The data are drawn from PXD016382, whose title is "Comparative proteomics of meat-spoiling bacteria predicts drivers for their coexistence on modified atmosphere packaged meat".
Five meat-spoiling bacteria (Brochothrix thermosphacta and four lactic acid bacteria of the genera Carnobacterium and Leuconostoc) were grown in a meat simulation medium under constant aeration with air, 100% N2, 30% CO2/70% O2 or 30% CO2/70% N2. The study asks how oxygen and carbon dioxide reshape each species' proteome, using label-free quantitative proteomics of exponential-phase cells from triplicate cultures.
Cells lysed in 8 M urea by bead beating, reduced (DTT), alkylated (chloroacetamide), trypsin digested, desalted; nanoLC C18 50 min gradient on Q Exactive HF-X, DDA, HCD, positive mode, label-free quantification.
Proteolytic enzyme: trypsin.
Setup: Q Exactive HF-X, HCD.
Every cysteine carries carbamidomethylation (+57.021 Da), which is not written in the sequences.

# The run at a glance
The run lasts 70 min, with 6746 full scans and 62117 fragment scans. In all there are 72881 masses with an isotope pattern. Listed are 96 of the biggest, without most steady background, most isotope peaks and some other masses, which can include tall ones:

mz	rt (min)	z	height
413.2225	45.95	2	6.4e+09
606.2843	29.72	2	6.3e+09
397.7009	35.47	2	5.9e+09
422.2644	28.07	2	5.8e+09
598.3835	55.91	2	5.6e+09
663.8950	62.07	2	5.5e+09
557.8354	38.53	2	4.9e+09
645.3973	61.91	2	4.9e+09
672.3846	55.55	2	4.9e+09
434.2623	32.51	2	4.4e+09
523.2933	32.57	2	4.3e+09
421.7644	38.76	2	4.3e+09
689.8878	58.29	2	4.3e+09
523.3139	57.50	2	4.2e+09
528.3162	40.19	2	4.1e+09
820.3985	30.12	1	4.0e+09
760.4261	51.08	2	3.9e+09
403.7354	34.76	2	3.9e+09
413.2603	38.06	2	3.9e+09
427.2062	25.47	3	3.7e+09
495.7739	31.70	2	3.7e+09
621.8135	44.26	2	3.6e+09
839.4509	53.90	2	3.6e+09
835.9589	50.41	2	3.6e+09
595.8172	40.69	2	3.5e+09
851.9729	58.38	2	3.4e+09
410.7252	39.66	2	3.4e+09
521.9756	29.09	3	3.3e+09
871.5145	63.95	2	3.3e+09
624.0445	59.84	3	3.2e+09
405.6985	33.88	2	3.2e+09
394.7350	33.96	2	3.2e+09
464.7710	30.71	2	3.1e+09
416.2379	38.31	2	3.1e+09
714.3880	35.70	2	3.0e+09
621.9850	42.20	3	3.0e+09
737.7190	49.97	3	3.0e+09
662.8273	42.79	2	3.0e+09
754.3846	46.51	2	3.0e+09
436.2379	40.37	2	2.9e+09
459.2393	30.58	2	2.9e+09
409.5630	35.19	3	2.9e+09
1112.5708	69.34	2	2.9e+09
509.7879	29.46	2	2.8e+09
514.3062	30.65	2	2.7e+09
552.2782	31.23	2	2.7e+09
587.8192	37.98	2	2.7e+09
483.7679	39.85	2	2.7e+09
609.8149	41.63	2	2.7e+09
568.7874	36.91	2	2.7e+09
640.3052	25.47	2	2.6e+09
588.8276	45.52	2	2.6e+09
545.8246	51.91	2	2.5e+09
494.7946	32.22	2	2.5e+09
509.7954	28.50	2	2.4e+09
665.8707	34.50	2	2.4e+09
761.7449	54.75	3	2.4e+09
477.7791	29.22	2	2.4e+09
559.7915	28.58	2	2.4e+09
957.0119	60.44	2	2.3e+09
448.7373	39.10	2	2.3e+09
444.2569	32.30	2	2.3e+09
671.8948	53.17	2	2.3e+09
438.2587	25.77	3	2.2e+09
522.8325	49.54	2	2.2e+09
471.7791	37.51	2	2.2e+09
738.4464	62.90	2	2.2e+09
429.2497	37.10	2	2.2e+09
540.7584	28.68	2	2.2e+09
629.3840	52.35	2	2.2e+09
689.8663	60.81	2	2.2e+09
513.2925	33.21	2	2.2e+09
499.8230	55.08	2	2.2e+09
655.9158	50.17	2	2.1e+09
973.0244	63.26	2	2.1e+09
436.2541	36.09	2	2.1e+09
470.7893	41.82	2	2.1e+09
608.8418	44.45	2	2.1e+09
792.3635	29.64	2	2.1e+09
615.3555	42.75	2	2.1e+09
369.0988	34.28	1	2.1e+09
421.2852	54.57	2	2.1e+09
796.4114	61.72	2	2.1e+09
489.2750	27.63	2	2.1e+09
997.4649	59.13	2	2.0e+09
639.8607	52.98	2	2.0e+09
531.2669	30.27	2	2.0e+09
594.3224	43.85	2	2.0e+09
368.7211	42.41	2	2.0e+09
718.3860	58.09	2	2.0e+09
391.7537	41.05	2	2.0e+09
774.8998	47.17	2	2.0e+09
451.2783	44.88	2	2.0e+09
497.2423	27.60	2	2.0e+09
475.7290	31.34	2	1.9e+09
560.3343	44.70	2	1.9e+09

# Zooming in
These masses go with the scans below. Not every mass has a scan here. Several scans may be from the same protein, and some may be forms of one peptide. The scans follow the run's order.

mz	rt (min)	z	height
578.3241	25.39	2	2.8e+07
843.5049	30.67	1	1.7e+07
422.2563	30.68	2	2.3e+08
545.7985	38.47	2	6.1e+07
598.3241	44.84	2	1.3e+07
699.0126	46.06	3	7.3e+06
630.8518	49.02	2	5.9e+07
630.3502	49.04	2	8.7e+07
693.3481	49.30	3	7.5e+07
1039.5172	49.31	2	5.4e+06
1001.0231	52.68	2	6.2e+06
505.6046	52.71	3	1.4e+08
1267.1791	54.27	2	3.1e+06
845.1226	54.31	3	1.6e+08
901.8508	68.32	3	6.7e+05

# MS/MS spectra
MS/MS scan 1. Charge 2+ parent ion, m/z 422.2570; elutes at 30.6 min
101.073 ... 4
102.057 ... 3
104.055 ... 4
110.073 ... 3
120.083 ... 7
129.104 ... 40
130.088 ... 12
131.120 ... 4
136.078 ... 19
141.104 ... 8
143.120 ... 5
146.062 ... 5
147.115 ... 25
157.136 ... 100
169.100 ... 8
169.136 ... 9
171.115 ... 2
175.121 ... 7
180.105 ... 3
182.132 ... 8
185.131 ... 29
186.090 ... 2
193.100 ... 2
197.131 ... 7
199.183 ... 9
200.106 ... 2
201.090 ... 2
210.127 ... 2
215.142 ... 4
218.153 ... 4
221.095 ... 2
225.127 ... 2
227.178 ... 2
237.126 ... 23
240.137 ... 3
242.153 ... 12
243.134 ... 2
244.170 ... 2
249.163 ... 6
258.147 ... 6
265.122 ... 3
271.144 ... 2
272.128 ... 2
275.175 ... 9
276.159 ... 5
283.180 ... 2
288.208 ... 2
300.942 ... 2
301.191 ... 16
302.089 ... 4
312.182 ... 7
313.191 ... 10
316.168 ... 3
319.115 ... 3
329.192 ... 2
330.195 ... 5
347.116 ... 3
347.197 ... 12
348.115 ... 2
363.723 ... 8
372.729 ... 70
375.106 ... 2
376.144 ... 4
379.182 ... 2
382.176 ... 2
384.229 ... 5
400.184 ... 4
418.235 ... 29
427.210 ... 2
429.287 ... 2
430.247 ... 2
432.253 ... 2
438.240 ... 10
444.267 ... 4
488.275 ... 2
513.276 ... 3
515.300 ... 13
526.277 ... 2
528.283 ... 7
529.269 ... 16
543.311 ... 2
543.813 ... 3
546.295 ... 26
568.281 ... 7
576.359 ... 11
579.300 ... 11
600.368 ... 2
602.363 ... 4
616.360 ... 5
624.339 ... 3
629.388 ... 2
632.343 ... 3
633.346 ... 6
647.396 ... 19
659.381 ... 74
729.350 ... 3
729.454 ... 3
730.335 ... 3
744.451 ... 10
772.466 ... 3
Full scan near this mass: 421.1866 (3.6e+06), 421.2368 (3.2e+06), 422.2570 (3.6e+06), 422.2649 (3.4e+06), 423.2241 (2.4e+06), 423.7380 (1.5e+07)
Proposed sequence: AIIQAAEK (0.99)
Ions assigned:
mz,ion
147.115,y1
276.159,y2
347.197,y3
418.235,y4
546.295,y5
659.381,y6
330.195,y6²⁺
772.466,y7
185.131,b2
129.104,y1-H2O
130.088,y1-NH3
258.147,y2-H2O
528.283,y5-H2O
529.269,y5-NH3
157.136,a2
271.144,QAA internal
272.128,AAE internal
313.191,IQA internal
384.229,IQAA internal
101.073,imm(Q)
102.057,imm(E)

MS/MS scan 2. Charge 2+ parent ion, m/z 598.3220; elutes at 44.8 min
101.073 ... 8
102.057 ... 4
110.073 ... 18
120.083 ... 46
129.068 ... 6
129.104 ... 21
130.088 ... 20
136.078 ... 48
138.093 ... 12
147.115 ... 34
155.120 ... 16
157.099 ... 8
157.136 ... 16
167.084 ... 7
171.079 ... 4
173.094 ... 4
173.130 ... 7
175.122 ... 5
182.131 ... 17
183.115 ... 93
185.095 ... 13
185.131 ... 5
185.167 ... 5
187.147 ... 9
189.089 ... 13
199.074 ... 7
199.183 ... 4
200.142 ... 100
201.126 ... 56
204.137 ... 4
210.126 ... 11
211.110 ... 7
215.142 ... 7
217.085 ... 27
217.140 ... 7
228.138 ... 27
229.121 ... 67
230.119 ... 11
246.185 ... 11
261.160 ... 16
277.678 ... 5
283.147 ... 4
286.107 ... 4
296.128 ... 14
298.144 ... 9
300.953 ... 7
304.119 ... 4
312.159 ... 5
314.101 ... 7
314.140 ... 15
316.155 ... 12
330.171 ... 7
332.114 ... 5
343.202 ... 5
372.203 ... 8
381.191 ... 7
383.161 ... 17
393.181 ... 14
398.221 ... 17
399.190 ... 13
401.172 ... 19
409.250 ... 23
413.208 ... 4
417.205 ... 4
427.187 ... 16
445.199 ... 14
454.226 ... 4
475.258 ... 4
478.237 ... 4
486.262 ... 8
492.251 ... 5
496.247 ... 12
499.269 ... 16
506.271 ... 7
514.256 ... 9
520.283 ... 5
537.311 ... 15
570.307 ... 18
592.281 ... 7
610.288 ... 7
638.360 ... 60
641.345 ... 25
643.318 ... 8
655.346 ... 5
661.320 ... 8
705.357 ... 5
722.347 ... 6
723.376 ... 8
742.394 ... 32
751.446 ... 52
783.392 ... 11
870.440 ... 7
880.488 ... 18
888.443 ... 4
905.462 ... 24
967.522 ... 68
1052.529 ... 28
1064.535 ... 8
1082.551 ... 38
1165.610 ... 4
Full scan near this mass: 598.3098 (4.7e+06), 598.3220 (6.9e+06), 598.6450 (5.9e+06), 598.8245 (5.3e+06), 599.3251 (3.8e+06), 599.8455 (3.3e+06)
Proposed sequence: LDSEITQYVK (0.99)
Ions assigned:
mz,ion
147.115,y1
246.185,y2
409.250,y3
537.311,y4
638.360,y5
751.446,y6
880.488,y7
967.522,y8
1082.551,y9
229.121,b2
316.155,b3
445.199,b4
129.104,y1-H2O
130.088,y1-NH3
520.283,y4-NH3
475.258,y8-H2O²⁺
1064.535,y9-H2O
211.110,b2-H2O
298.144,b3-H2O
427.187,b4-H2O
201.126,a2
417.205,a4
312.159,SEI-H2O internal
314.101,DSE-H2O internal
330.171,SEI internal
332.114,DSE internal
343.202,ITQ internal
393.181,TQY internal
492.251,TQYV internal
506.271,ITQY internal
101.073,imm(Q)
102.057,imm(E)
136.078,imm(Y)
Apparently also in the isolation window: QVPSESIFYTAATHNK, 3+, precursor 598.31. Ions: b2 228.138, y2 261.160, y3 398.221, y4 499.269, y5 570.307, y6 641.345, y7 742.394, y8 905.462, y9 1052.529, y10 1165.610

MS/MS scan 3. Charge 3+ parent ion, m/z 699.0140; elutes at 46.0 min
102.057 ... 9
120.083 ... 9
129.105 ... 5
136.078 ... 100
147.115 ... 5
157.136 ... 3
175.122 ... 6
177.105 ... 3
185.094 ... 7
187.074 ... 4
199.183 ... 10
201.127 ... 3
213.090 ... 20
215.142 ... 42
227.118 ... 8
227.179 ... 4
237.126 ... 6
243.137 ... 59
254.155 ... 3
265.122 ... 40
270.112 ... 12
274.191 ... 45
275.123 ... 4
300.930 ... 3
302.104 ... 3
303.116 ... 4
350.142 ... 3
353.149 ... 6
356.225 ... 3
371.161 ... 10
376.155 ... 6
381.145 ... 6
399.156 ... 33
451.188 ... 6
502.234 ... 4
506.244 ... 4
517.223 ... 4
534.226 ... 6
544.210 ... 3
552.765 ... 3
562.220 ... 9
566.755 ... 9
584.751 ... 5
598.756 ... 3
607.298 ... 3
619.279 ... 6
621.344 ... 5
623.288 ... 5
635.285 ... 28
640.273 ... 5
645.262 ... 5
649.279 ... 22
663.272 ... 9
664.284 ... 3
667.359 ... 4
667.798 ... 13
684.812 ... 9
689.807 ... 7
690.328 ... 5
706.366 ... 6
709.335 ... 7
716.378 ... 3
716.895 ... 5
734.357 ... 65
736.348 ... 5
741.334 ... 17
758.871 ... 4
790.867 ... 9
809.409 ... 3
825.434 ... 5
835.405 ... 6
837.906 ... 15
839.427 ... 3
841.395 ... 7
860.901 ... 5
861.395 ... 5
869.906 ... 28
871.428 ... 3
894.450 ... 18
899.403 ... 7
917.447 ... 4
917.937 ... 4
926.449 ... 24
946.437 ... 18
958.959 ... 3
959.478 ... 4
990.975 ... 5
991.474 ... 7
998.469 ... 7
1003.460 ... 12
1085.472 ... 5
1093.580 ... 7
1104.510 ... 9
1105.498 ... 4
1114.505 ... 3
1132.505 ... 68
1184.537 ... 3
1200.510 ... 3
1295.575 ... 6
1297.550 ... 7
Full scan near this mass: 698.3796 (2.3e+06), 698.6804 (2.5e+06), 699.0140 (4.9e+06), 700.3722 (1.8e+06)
Proposed sequence: IEIGTVFPNNRDDSM(ox)DVR as its M+1 isotope (0.99)
Ions assigned:
mz,ion
175.122,y1
274.191,y2
623.288,y5
619.279,y10²⁺
667.798,y11²⁺
741.334,y12²⁺
790.867,y13²⁺
841.395,y14²⁺
869.906,y15²⁺
926.449,y16²⁺
990.975,y17²⁺
243.137,b2
356.225,b3
621.344,b11²⁺
709.335,y12-CH4SO²⁺
758.871,y13-CH4SO²⁺
837.906,y15-CH4SO²⁺
860.901,y15-H2O²⁺
861.395,y15-NH3²⁺
894.450,y16-CH4SO²⁺
917.447,y16-H2O²⁺
917.937,y16-NH3²⁺
215.142,a2
102.057,imm(E)
120.083,imm(F)
991.474,y17²⁺ isotope

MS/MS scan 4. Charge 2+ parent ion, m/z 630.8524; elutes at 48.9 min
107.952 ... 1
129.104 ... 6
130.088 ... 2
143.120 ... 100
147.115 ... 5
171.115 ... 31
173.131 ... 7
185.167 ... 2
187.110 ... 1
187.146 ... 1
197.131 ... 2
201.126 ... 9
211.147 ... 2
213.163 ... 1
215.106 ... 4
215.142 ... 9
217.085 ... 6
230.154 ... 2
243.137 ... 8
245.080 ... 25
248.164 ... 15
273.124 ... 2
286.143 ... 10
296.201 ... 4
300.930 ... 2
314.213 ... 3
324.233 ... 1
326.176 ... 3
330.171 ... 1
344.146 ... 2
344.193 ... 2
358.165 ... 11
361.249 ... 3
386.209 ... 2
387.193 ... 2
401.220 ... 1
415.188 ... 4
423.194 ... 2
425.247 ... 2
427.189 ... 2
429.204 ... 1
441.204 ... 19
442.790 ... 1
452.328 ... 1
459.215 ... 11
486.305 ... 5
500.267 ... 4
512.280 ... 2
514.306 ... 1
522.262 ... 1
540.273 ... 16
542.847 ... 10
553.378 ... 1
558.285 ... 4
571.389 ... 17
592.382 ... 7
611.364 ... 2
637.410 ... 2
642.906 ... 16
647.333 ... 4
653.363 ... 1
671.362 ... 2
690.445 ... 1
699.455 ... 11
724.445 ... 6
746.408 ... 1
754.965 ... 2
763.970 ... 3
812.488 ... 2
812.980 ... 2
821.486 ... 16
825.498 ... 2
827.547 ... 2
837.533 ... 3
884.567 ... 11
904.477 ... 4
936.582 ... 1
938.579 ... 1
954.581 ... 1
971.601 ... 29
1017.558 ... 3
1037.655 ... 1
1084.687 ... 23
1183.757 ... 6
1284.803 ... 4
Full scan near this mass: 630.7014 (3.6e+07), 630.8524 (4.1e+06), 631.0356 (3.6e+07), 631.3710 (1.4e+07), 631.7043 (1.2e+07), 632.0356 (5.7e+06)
Proposed sequence: IEIGTVFPNNR as its M+1 isotope (0.65)
Ions assigned:
mz,ion
500.267,y4
647.333,y5
746.408,y6
904.477,y8
1017.558,y9
243.137,b2
215.142,a2

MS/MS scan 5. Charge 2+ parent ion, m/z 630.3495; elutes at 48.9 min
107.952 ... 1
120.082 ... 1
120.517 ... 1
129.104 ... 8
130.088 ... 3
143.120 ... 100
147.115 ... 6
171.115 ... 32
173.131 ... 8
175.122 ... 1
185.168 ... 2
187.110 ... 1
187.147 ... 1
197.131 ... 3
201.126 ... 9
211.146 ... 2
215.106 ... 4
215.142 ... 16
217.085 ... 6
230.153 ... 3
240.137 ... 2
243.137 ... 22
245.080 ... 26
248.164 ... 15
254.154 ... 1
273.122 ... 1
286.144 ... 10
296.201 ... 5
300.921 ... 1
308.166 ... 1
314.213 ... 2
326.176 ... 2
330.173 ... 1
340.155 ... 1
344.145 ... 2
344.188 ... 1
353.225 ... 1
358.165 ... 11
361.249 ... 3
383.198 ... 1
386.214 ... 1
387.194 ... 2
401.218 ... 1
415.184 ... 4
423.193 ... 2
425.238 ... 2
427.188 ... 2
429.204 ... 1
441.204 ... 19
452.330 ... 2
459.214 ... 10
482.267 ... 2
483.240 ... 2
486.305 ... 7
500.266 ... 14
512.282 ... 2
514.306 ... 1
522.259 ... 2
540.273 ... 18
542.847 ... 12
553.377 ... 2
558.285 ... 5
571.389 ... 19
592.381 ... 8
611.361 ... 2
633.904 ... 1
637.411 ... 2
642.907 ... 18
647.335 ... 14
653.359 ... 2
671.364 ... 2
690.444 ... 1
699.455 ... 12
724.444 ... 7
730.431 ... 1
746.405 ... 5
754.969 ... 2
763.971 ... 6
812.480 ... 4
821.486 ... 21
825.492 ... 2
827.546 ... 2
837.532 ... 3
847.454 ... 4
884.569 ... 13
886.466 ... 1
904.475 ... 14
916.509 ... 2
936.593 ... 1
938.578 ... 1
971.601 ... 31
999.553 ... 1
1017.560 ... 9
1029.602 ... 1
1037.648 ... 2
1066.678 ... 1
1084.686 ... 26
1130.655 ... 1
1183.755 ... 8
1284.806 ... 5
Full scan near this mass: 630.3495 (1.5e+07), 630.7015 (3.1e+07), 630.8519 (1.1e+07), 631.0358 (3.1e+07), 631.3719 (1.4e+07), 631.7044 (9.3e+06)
Proposed sequence: IEIGTVFPNNR (0.99)
Ions assigned:
mz,ion
175.122,y1
500.266,y4
647.335,y5
746.405,y6
847.454,y7
904.475,y8
1017.560,y9
243.137,b2
483.240,y4-NH3
886.466,y8-H2O
999.553,y9-H2O
215.142,a2
120.082,imm(F)
Apparently also in the isolation window: KTLWNNLLTR, 2+, precursor 629.88. Ions: b2 230.153, y6 730.431, y7 916.509, y8 1029.602, y9 1130.655

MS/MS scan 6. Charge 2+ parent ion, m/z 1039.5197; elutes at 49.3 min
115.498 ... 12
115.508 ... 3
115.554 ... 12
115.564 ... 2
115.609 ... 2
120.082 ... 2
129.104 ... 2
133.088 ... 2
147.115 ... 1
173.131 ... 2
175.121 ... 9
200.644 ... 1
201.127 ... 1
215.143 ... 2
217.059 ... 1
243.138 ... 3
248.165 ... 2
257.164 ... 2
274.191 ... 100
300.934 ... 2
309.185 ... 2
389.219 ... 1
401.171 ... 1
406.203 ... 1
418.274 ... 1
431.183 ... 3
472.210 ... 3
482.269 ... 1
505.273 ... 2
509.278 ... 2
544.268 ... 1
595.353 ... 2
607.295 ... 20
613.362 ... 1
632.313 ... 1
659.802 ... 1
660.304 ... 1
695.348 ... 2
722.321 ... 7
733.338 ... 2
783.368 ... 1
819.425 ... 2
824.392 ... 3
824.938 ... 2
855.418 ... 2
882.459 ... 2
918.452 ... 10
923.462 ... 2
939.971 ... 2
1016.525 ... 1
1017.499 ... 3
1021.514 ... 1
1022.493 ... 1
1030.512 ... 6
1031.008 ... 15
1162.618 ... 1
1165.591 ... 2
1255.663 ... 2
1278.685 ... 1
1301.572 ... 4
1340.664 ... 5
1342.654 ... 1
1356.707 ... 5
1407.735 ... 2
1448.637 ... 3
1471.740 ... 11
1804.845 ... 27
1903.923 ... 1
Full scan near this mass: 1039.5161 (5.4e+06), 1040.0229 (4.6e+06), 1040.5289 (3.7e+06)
Proposed sequence: IEIGTVFPNNRDDSMDVR (0.90)
Ions assigned:
mz,ion
175.121,y1
274.191,y2
389.219,y3
607.295,y5
722.321,y6
659.802,y11²⁺
733.338,y12²⁺
918.452,y16²⁺
243.138,b2
613.362,b6
1356.707,b12
1471.740,b13
1804.845,b16
1903.923,b17
257.164,y2-NH3
1301.572,y11-NH3
1448.637,y12-NH3
824.392,y14-H2O²⁺
595.353,b6-H2O
215.143,a2
1030.512,precursor-H2O²⁺
1031.008,precursor-NH3²⁺
120.082,imm(F)
660.304,y11²⁺ isotope
Apparently also in the isolation window: SIDDIQELNKVEADNFTK, 2+, precursor 1040.03. Ions: y1 147.115, b2 201.127, y2 248.165, b4 431.183, y4 509.278, b5 544.268, y6 695.348, y8 923.462, b11 1255.663, y11 1278.685, y12 1407.735

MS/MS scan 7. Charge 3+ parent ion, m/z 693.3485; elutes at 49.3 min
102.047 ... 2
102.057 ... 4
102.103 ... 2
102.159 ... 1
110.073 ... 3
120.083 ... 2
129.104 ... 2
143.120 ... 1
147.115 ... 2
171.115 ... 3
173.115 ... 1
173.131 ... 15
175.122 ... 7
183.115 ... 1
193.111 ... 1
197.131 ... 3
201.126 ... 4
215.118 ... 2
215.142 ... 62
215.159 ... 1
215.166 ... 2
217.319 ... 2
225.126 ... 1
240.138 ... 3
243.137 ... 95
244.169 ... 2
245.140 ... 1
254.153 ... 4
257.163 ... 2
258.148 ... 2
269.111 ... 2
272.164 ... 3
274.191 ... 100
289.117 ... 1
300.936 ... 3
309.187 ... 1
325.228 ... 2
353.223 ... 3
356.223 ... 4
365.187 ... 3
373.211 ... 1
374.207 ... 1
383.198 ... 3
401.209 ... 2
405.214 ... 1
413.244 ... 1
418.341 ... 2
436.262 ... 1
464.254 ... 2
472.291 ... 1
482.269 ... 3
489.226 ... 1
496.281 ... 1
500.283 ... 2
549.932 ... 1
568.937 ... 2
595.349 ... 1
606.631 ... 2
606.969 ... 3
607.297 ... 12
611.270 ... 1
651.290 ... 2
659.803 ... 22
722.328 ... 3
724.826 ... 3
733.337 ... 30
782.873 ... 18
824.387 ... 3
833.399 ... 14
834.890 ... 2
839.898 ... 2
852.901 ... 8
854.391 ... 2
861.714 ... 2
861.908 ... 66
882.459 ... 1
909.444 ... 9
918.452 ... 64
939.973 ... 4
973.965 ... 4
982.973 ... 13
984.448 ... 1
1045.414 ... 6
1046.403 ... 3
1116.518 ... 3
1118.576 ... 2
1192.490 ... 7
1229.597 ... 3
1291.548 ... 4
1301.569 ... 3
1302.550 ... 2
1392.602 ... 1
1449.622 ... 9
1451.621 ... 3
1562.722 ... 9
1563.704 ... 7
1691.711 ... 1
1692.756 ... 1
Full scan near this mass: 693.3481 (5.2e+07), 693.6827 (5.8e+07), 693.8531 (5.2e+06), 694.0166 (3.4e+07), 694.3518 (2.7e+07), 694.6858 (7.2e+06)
Same neutral mass as scan 6, in a different charge state and at about the same time. The peaks in common include scan 6's b2, y1, y2, y5, y6, y11²⁺, y12²⁺ and y16²⁺.
Proposed sequence: IEIGTVFPNNRDDSMDVR (0.99)
Ions assigned:
mz,ion
175.122,y1
274.191,y2
607.297,y5
722.328,y6
611.270,y10²⁺
659.803,y11²⁺
733.337,y12²⁺
782.873,y13²⁺
833.399,y14²⁺
861.908,y15²⁺
918.452,y16²⁺
982.973,y17²⁺
243.137,b2
356.223,b3
413.244,b4
257.163,y2-NH3
1301.569,y11-NH3
651.290,y11-NH3²⁺
724.826,y12-NH3²⁺
824.387,y14-H2O²⁺
852.901,y15-H2O²⁺
909.444,y16-H2O²⁺
973.965,y17-H2O²⁺
225.126,b2-H2O
496.281,b5-H2O
595.349,b6-H2O
215.142,a2
143.120,IG-CO internal
171.115,IG internal
173.131,TV-CO internal
183.115,TV-H2O internal
201.126,TV internal
240.138,GTV-H2O internal
254.153,IGT-H2O internal
258.148,GTV internal
272.164,IGT internal
401.209,EIGT internal
102.057,imm(E)
120.083,imm(F)

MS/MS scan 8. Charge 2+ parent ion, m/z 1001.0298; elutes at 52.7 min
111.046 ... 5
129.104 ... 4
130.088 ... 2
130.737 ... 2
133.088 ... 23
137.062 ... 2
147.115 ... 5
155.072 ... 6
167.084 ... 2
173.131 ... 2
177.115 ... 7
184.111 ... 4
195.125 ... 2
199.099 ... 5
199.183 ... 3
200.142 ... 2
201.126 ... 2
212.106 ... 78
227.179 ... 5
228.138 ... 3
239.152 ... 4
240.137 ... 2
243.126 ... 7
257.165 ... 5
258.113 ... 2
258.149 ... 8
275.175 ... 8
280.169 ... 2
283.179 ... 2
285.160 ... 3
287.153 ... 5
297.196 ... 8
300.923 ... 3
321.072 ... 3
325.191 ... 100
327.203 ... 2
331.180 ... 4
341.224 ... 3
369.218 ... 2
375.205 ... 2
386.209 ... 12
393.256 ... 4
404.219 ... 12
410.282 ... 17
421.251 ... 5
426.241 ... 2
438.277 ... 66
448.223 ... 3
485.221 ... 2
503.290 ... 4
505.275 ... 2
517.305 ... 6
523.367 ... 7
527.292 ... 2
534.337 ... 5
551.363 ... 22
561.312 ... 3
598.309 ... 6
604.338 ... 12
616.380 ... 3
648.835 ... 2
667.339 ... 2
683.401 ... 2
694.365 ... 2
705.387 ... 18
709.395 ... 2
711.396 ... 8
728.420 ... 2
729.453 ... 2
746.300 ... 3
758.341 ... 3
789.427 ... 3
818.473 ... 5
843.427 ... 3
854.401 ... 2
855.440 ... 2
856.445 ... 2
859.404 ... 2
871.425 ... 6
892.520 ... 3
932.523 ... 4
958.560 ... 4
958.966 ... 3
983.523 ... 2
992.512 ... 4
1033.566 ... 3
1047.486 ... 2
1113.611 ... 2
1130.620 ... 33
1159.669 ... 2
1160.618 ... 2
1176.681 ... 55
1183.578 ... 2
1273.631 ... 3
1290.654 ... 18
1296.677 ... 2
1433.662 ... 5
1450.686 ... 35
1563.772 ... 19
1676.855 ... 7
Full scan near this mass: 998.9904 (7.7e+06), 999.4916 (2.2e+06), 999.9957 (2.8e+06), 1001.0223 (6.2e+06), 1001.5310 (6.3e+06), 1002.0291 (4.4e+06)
Proposed sequence: PNILICCPTNITSIEQK (0.99)
Ions assigned:
mz,ion
147.115,y1
275.175,y2
404.219,y3
517.305,y4
604.338,y5
705.387,y6
818.473,y7
932.523,y8
1033.566,y9
1130.620,y10
1290.654,y11
1450.686,y12
1563.772,y13
1676.855,y14
212.106,b2
325.191,b3
438.277,b4
551.363,b5
711.396,b6
871.425,b7
1183.578,b10
129.104,y1-H2O
130.088,y1-NH3
257.165,y2-H2O
258.149,y2-NH3
386.209,y3-H2O
1273.631,y11-NH3
1433.662,y12-NH3
421.251,b4-NH3
534.337,b5-NH3
694.365,b6-NH3
854.401,b7-NH3
184.111,a2
297.196,a3
410.282,a4
523.367,a5
683.401,a6
843.427,a7
992.512,precursor-NH3²⁺
173.131,SI-CO internal
199.183,IL-CO internal
200.142,NI-CO internal
201.126,SI internal
227.179,IL internal
228.138,NI internal
258.113,EQ internal
321.072,CC internal
341.224,NIL internal
426.241,PTNI internal
527.292,PTNIT internal

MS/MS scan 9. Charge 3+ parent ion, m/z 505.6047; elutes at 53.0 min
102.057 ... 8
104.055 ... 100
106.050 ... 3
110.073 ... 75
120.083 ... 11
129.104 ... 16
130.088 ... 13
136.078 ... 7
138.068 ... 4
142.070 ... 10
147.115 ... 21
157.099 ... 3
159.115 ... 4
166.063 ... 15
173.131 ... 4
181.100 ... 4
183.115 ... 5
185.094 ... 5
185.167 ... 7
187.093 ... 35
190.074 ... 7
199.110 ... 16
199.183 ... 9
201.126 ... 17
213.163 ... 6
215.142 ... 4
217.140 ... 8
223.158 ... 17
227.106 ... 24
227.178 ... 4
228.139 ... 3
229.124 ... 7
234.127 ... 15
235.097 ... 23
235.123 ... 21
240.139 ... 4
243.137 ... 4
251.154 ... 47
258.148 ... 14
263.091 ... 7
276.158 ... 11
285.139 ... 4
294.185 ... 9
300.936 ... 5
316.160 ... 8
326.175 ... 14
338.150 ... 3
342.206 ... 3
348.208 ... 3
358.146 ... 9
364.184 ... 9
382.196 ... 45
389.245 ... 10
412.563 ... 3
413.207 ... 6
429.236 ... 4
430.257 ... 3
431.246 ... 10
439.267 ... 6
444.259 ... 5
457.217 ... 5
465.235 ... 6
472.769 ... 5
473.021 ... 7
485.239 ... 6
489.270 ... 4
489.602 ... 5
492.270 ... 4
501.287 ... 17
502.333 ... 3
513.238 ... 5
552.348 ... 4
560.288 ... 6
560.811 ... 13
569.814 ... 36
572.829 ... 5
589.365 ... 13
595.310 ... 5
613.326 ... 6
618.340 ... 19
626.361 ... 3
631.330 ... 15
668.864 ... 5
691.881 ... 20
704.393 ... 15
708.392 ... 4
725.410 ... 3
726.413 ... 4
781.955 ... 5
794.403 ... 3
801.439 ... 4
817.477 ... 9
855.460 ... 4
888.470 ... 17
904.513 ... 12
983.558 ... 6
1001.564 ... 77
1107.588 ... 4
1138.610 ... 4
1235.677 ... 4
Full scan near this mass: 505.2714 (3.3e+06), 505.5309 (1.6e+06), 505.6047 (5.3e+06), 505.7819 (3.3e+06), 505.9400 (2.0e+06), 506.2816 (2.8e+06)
Proposed sequence: unidentified

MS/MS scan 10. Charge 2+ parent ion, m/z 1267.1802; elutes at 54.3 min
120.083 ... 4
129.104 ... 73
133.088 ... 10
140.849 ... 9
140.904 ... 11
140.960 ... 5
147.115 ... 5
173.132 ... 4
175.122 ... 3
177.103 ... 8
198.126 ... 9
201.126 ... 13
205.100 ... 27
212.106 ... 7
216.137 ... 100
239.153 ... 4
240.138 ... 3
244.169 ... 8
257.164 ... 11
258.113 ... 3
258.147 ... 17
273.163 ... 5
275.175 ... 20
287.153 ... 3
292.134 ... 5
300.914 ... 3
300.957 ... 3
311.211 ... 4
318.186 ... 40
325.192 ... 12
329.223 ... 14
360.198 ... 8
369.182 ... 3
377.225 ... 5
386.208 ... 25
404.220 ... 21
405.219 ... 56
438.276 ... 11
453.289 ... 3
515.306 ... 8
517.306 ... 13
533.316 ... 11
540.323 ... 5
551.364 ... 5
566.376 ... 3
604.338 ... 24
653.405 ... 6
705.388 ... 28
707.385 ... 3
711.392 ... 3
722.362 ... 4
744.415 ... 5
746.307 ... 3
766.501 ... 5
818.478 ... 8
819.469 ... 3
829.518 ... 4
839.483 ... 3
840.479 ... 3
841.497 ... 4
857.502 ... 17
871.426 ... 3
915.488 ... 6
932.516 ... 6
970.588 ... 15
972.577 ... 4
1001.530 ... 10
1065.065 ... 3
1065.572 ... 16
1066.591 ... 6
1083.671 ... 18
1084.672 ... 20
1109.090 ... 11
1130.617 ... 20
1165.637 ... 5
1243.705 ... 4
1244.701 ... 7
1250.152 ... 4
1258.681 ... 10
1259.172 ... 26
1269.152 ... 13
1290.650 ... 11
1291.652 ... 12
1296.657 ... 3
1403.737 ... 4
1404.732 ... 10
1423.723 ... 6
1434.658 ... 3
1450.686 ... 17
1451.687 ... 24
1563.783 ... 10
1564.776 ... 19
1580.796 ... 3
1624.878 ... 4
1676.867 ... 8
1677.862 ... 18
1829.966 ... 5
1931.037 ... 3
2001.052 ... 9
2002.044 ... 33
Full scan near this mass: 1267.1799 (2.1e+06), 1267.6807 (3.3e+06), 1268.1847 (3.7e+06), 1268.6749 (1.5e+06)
Relative to scan 8, this peptide measures about 532.30 Da heavier. The peaks in common include scan 8's y6, y7, y8, y10, y11, y12, y13 and y14. Shifted by that mass: scan 8's b2 to 744.415 (b7 here), b3 to 857.502 (b8 here), b4 to 970.588 (b9 here), b5 to 1083.671 (b10 here), b6 to 1243.705 (b11 here).
Proposed sequence: GFLSKPNILICCPTNITSIEQK (0.99)
Ions assigned:
mz,ion
147.115,y1
275.175,y2
404.220,y3
517.306,y4
604.338,y5
705.388,y6
818.478,y7
932.516,y8
1130.617,y10
1290.650,y11
1450.686,y12
1563.783,y13
1676.867,y14
2001.052,y17
1065.065,y18²⁺
205.100,b2
318.186,b3
405.219,b4
533.316,b5
744.415,b7
857.502,b8
970.588,b9
1083.671,b10
1243.705,b11
1403.737,b12
1065.572,b19²⁺
129.104,y1-H2O
257.164,y2-H2O
258.147,y2-NH3
386.208,y3-H2O
915.488,y8-NH3
515.306,b5-H2O
839.483,b8-H2O
840.479,b8-NH3
177.103,a2
377.225,a4
173.132,LS-CO internal
198.126,SK-H2O internal
201.126,LS internal
212.106,PN internal
216.137,SK internal
258.113,EQ internal
311.211,LSK-H2O internal
325.192,PNI internal
329.223,LSK internal
438.276,PNIL internal
453.289,KPNI internal
551.364,PNILI internal
711.392,PNILIC internal
120.083,imm(F)
1084.672,b10 isotope
1291.652,y11 isotope
1451.687,y12 isotope
1564.776,y13 isotope

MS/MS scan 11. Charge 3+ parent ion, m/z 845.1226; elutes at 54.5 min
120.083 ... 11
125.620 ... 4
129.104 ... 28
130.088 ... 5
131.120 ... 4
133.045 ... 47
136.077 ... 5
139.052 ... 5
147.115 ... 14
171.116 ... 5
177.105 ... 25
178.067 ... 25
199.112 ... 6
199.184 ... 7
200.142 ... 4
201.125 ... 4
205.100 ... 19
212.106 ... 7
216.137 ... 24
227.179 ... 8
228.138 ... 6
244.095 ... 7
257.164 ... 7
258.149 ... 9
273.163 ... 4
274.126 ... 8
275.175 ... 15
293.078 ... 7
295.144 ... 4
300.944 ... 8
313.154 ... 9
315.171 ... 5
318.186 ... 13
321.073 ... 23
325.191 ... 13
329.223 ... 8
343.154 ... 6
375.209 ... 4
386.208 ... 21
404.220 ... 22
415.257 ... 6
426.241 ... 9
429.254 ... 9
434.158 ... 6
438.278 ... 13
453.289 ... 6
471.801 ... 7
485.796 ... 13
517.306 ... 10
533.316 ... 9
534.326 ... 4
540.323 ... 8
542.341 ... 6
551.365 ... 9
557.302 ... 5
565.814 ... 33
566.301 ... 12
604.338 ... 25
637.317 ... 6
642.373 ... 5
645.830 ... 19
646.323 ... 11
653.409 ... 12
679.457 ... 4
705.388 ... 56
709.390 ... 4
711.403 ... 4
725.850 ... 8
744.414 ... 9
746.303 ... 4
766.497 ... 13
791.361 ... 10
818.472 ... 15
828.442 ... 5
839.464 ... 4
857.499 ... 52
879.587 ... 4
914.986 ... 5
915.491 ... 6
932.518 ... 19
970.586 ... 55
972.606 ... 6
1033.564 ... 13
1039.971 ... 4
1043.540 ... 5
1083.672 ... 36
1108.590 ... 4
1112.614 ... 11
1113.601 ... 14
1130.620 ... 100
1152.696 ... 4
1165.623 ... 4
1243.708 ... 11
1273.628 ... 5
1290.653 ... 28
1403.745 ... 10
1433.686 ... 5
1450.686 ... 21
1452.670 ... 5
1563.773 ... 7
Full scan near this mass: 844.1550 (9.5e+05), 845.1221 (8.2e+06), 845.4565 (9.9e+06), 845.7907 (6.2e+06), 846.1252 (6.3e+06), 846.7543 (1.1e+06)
The same neutral mass as scan 10, at another charge and at about the same time. The peaks in common include scan 10's y5, y6, y7, y8, y10, y11, y12 and y13.
Proposed sequence: GFLSKPNILICCPTNITSIEQK (0.99)
Ions assigned:
mz,ion
147.115,y1
275.175,y2
404.220,y3
517.306,y4
604.338,y5
705.388,y6
818.472,y7
932.518,y8
1033.564,y9
1130.620,y10
565.814,y10²⁺
1290.653,y11
645.830,y11²⁺
1450.686,y12
725.850,y12²⁺
1563.773,y13
1108.590,y19²⁺
205.100,b2
318.186,b3
533.316,b5
744.414,b7
857.499,b8
429.254,b8²⁺
970.586,b9
485.796,b9²⁺
1083.672,b10
542.341,b10²⁺
1243.708,b11
1403.745,b12
914.986,b16²⁺
129.104,y1-H2O
130.088,y1-NH3
257.164,y2-H2O
258.149,y2-NH3
386.208,y3-H2O
915.491,y8-NH3
1112.614,y10-H2O
1113.601,y10-NH3
557.302,y10-NH3²⁺
1273.628,y11-NH3
637.317,y11-NH3²⁺
177.105,a2
171.116,PT-CO internal
199.112,PT internal
199.184,IL-CO internal
200.142,NI-CO internal
201.125,LS internal
212.106,PN internal
216.137,SK internal
227.179,IL internal
228.138,NI internal
274.126,IC internal
293.078,CC-CO internal
295.144,PTN-H2O internal
313.154,PTN internal
321.073,CC internal
325.191,PNI internal
329.223,LSK internal
426.241,PTNI internal
434.158,ICC internal
438.278,PNIL internal
453.289,KPNI internal
551.365,PNILI internal
120.083,imm(F)
133.045,imm(C(cam))

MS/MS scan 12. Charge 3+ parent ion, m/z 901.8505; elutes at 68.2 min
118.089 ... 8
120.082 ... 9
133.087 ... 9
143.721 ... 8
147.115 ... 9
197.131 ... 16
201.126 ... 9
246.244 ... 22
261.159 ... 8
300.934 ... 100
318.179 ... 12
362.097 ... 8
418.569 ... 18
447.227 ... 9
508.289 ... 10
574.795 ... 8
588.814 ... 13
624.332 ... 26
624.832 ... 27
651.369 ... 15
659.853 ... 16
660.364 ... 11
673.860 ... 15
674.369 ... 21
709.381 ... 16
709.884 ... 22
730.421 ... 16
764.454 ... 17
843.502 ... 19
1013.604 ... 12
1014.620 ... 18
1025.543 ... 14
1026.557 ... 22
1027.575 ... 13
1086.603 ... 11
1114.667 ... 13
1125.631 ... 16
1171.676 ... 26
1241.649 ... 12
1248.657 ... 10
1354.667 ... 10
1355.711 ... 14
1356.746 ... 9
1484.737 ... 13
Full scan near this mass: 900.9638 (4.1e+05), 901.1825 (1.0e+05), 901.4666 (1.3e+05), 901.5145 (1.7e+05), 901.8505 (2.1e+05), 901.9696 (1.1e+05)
Proposed sequence: VPVFAAEHPLDAVALGTGILLENINK as its M+2 isotope (0.90)
Ions assigned:
mz,ion
147.115,y1
261.159,y2
730.421,y6
843.502,y7
1013.604,y9
1114.667,y10
1171.676,y11
197.131,b2
588.814,b11²⁺
624.332,b12²⁺
673.860,b13²⁺
709.381,b14²⁺
120.082,imm(F)
624.832,b12²⁺ isotope
709.884,b14²⁺ isotope

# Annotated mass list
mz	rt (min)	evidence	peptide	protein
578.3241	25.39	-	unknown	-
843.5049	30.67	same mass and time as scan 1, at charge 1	AIIQAAEK	mreB
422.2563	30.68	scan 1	AIIQAAEK	mreB
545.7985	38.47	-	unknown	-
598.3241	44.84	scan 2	LDSEITQYVK	mreB
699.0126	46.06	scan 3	IEIGTVFPNNRDDSM(ox)DVR as its M+1 isotope	mreB
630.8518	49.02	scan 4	IEIGTVFPNNR as its M+1 isotope (uncertain)	mreB, if the peptide is right
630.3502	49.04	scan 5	IEIGTVFPNNR	mreB
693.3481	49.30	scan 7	IEIGTVFPNNRDDSMDVR	mreB
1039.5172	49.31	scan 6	IEIGTVFPNNRDDSMDVR	mreB
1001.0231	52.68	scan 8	PNILICCPTNITSIEQK	mreB
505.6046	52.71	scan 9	unknown	-
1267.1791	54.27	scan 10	GFLSKPNILICCPTNITSIEQK	mreB
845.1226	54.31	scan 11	GFLSKPNILICCPTNITSIEQK	mreB
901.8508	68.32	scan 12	VPVFAAEHPLDAVALGTGILLENINK as its M+2 isotope	mreB

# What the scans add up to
- Scans 1, 2, 3, 5, 6, 7, 8, 10, 11 and 12: 7 peptides of Cell shape-determining protein MreB (mreB, A0A2R7ZZ48). These scans cover residues 90-119, 181-190, 207-224 and 300-325 of its 328 residues. Scan 4 may belong here too.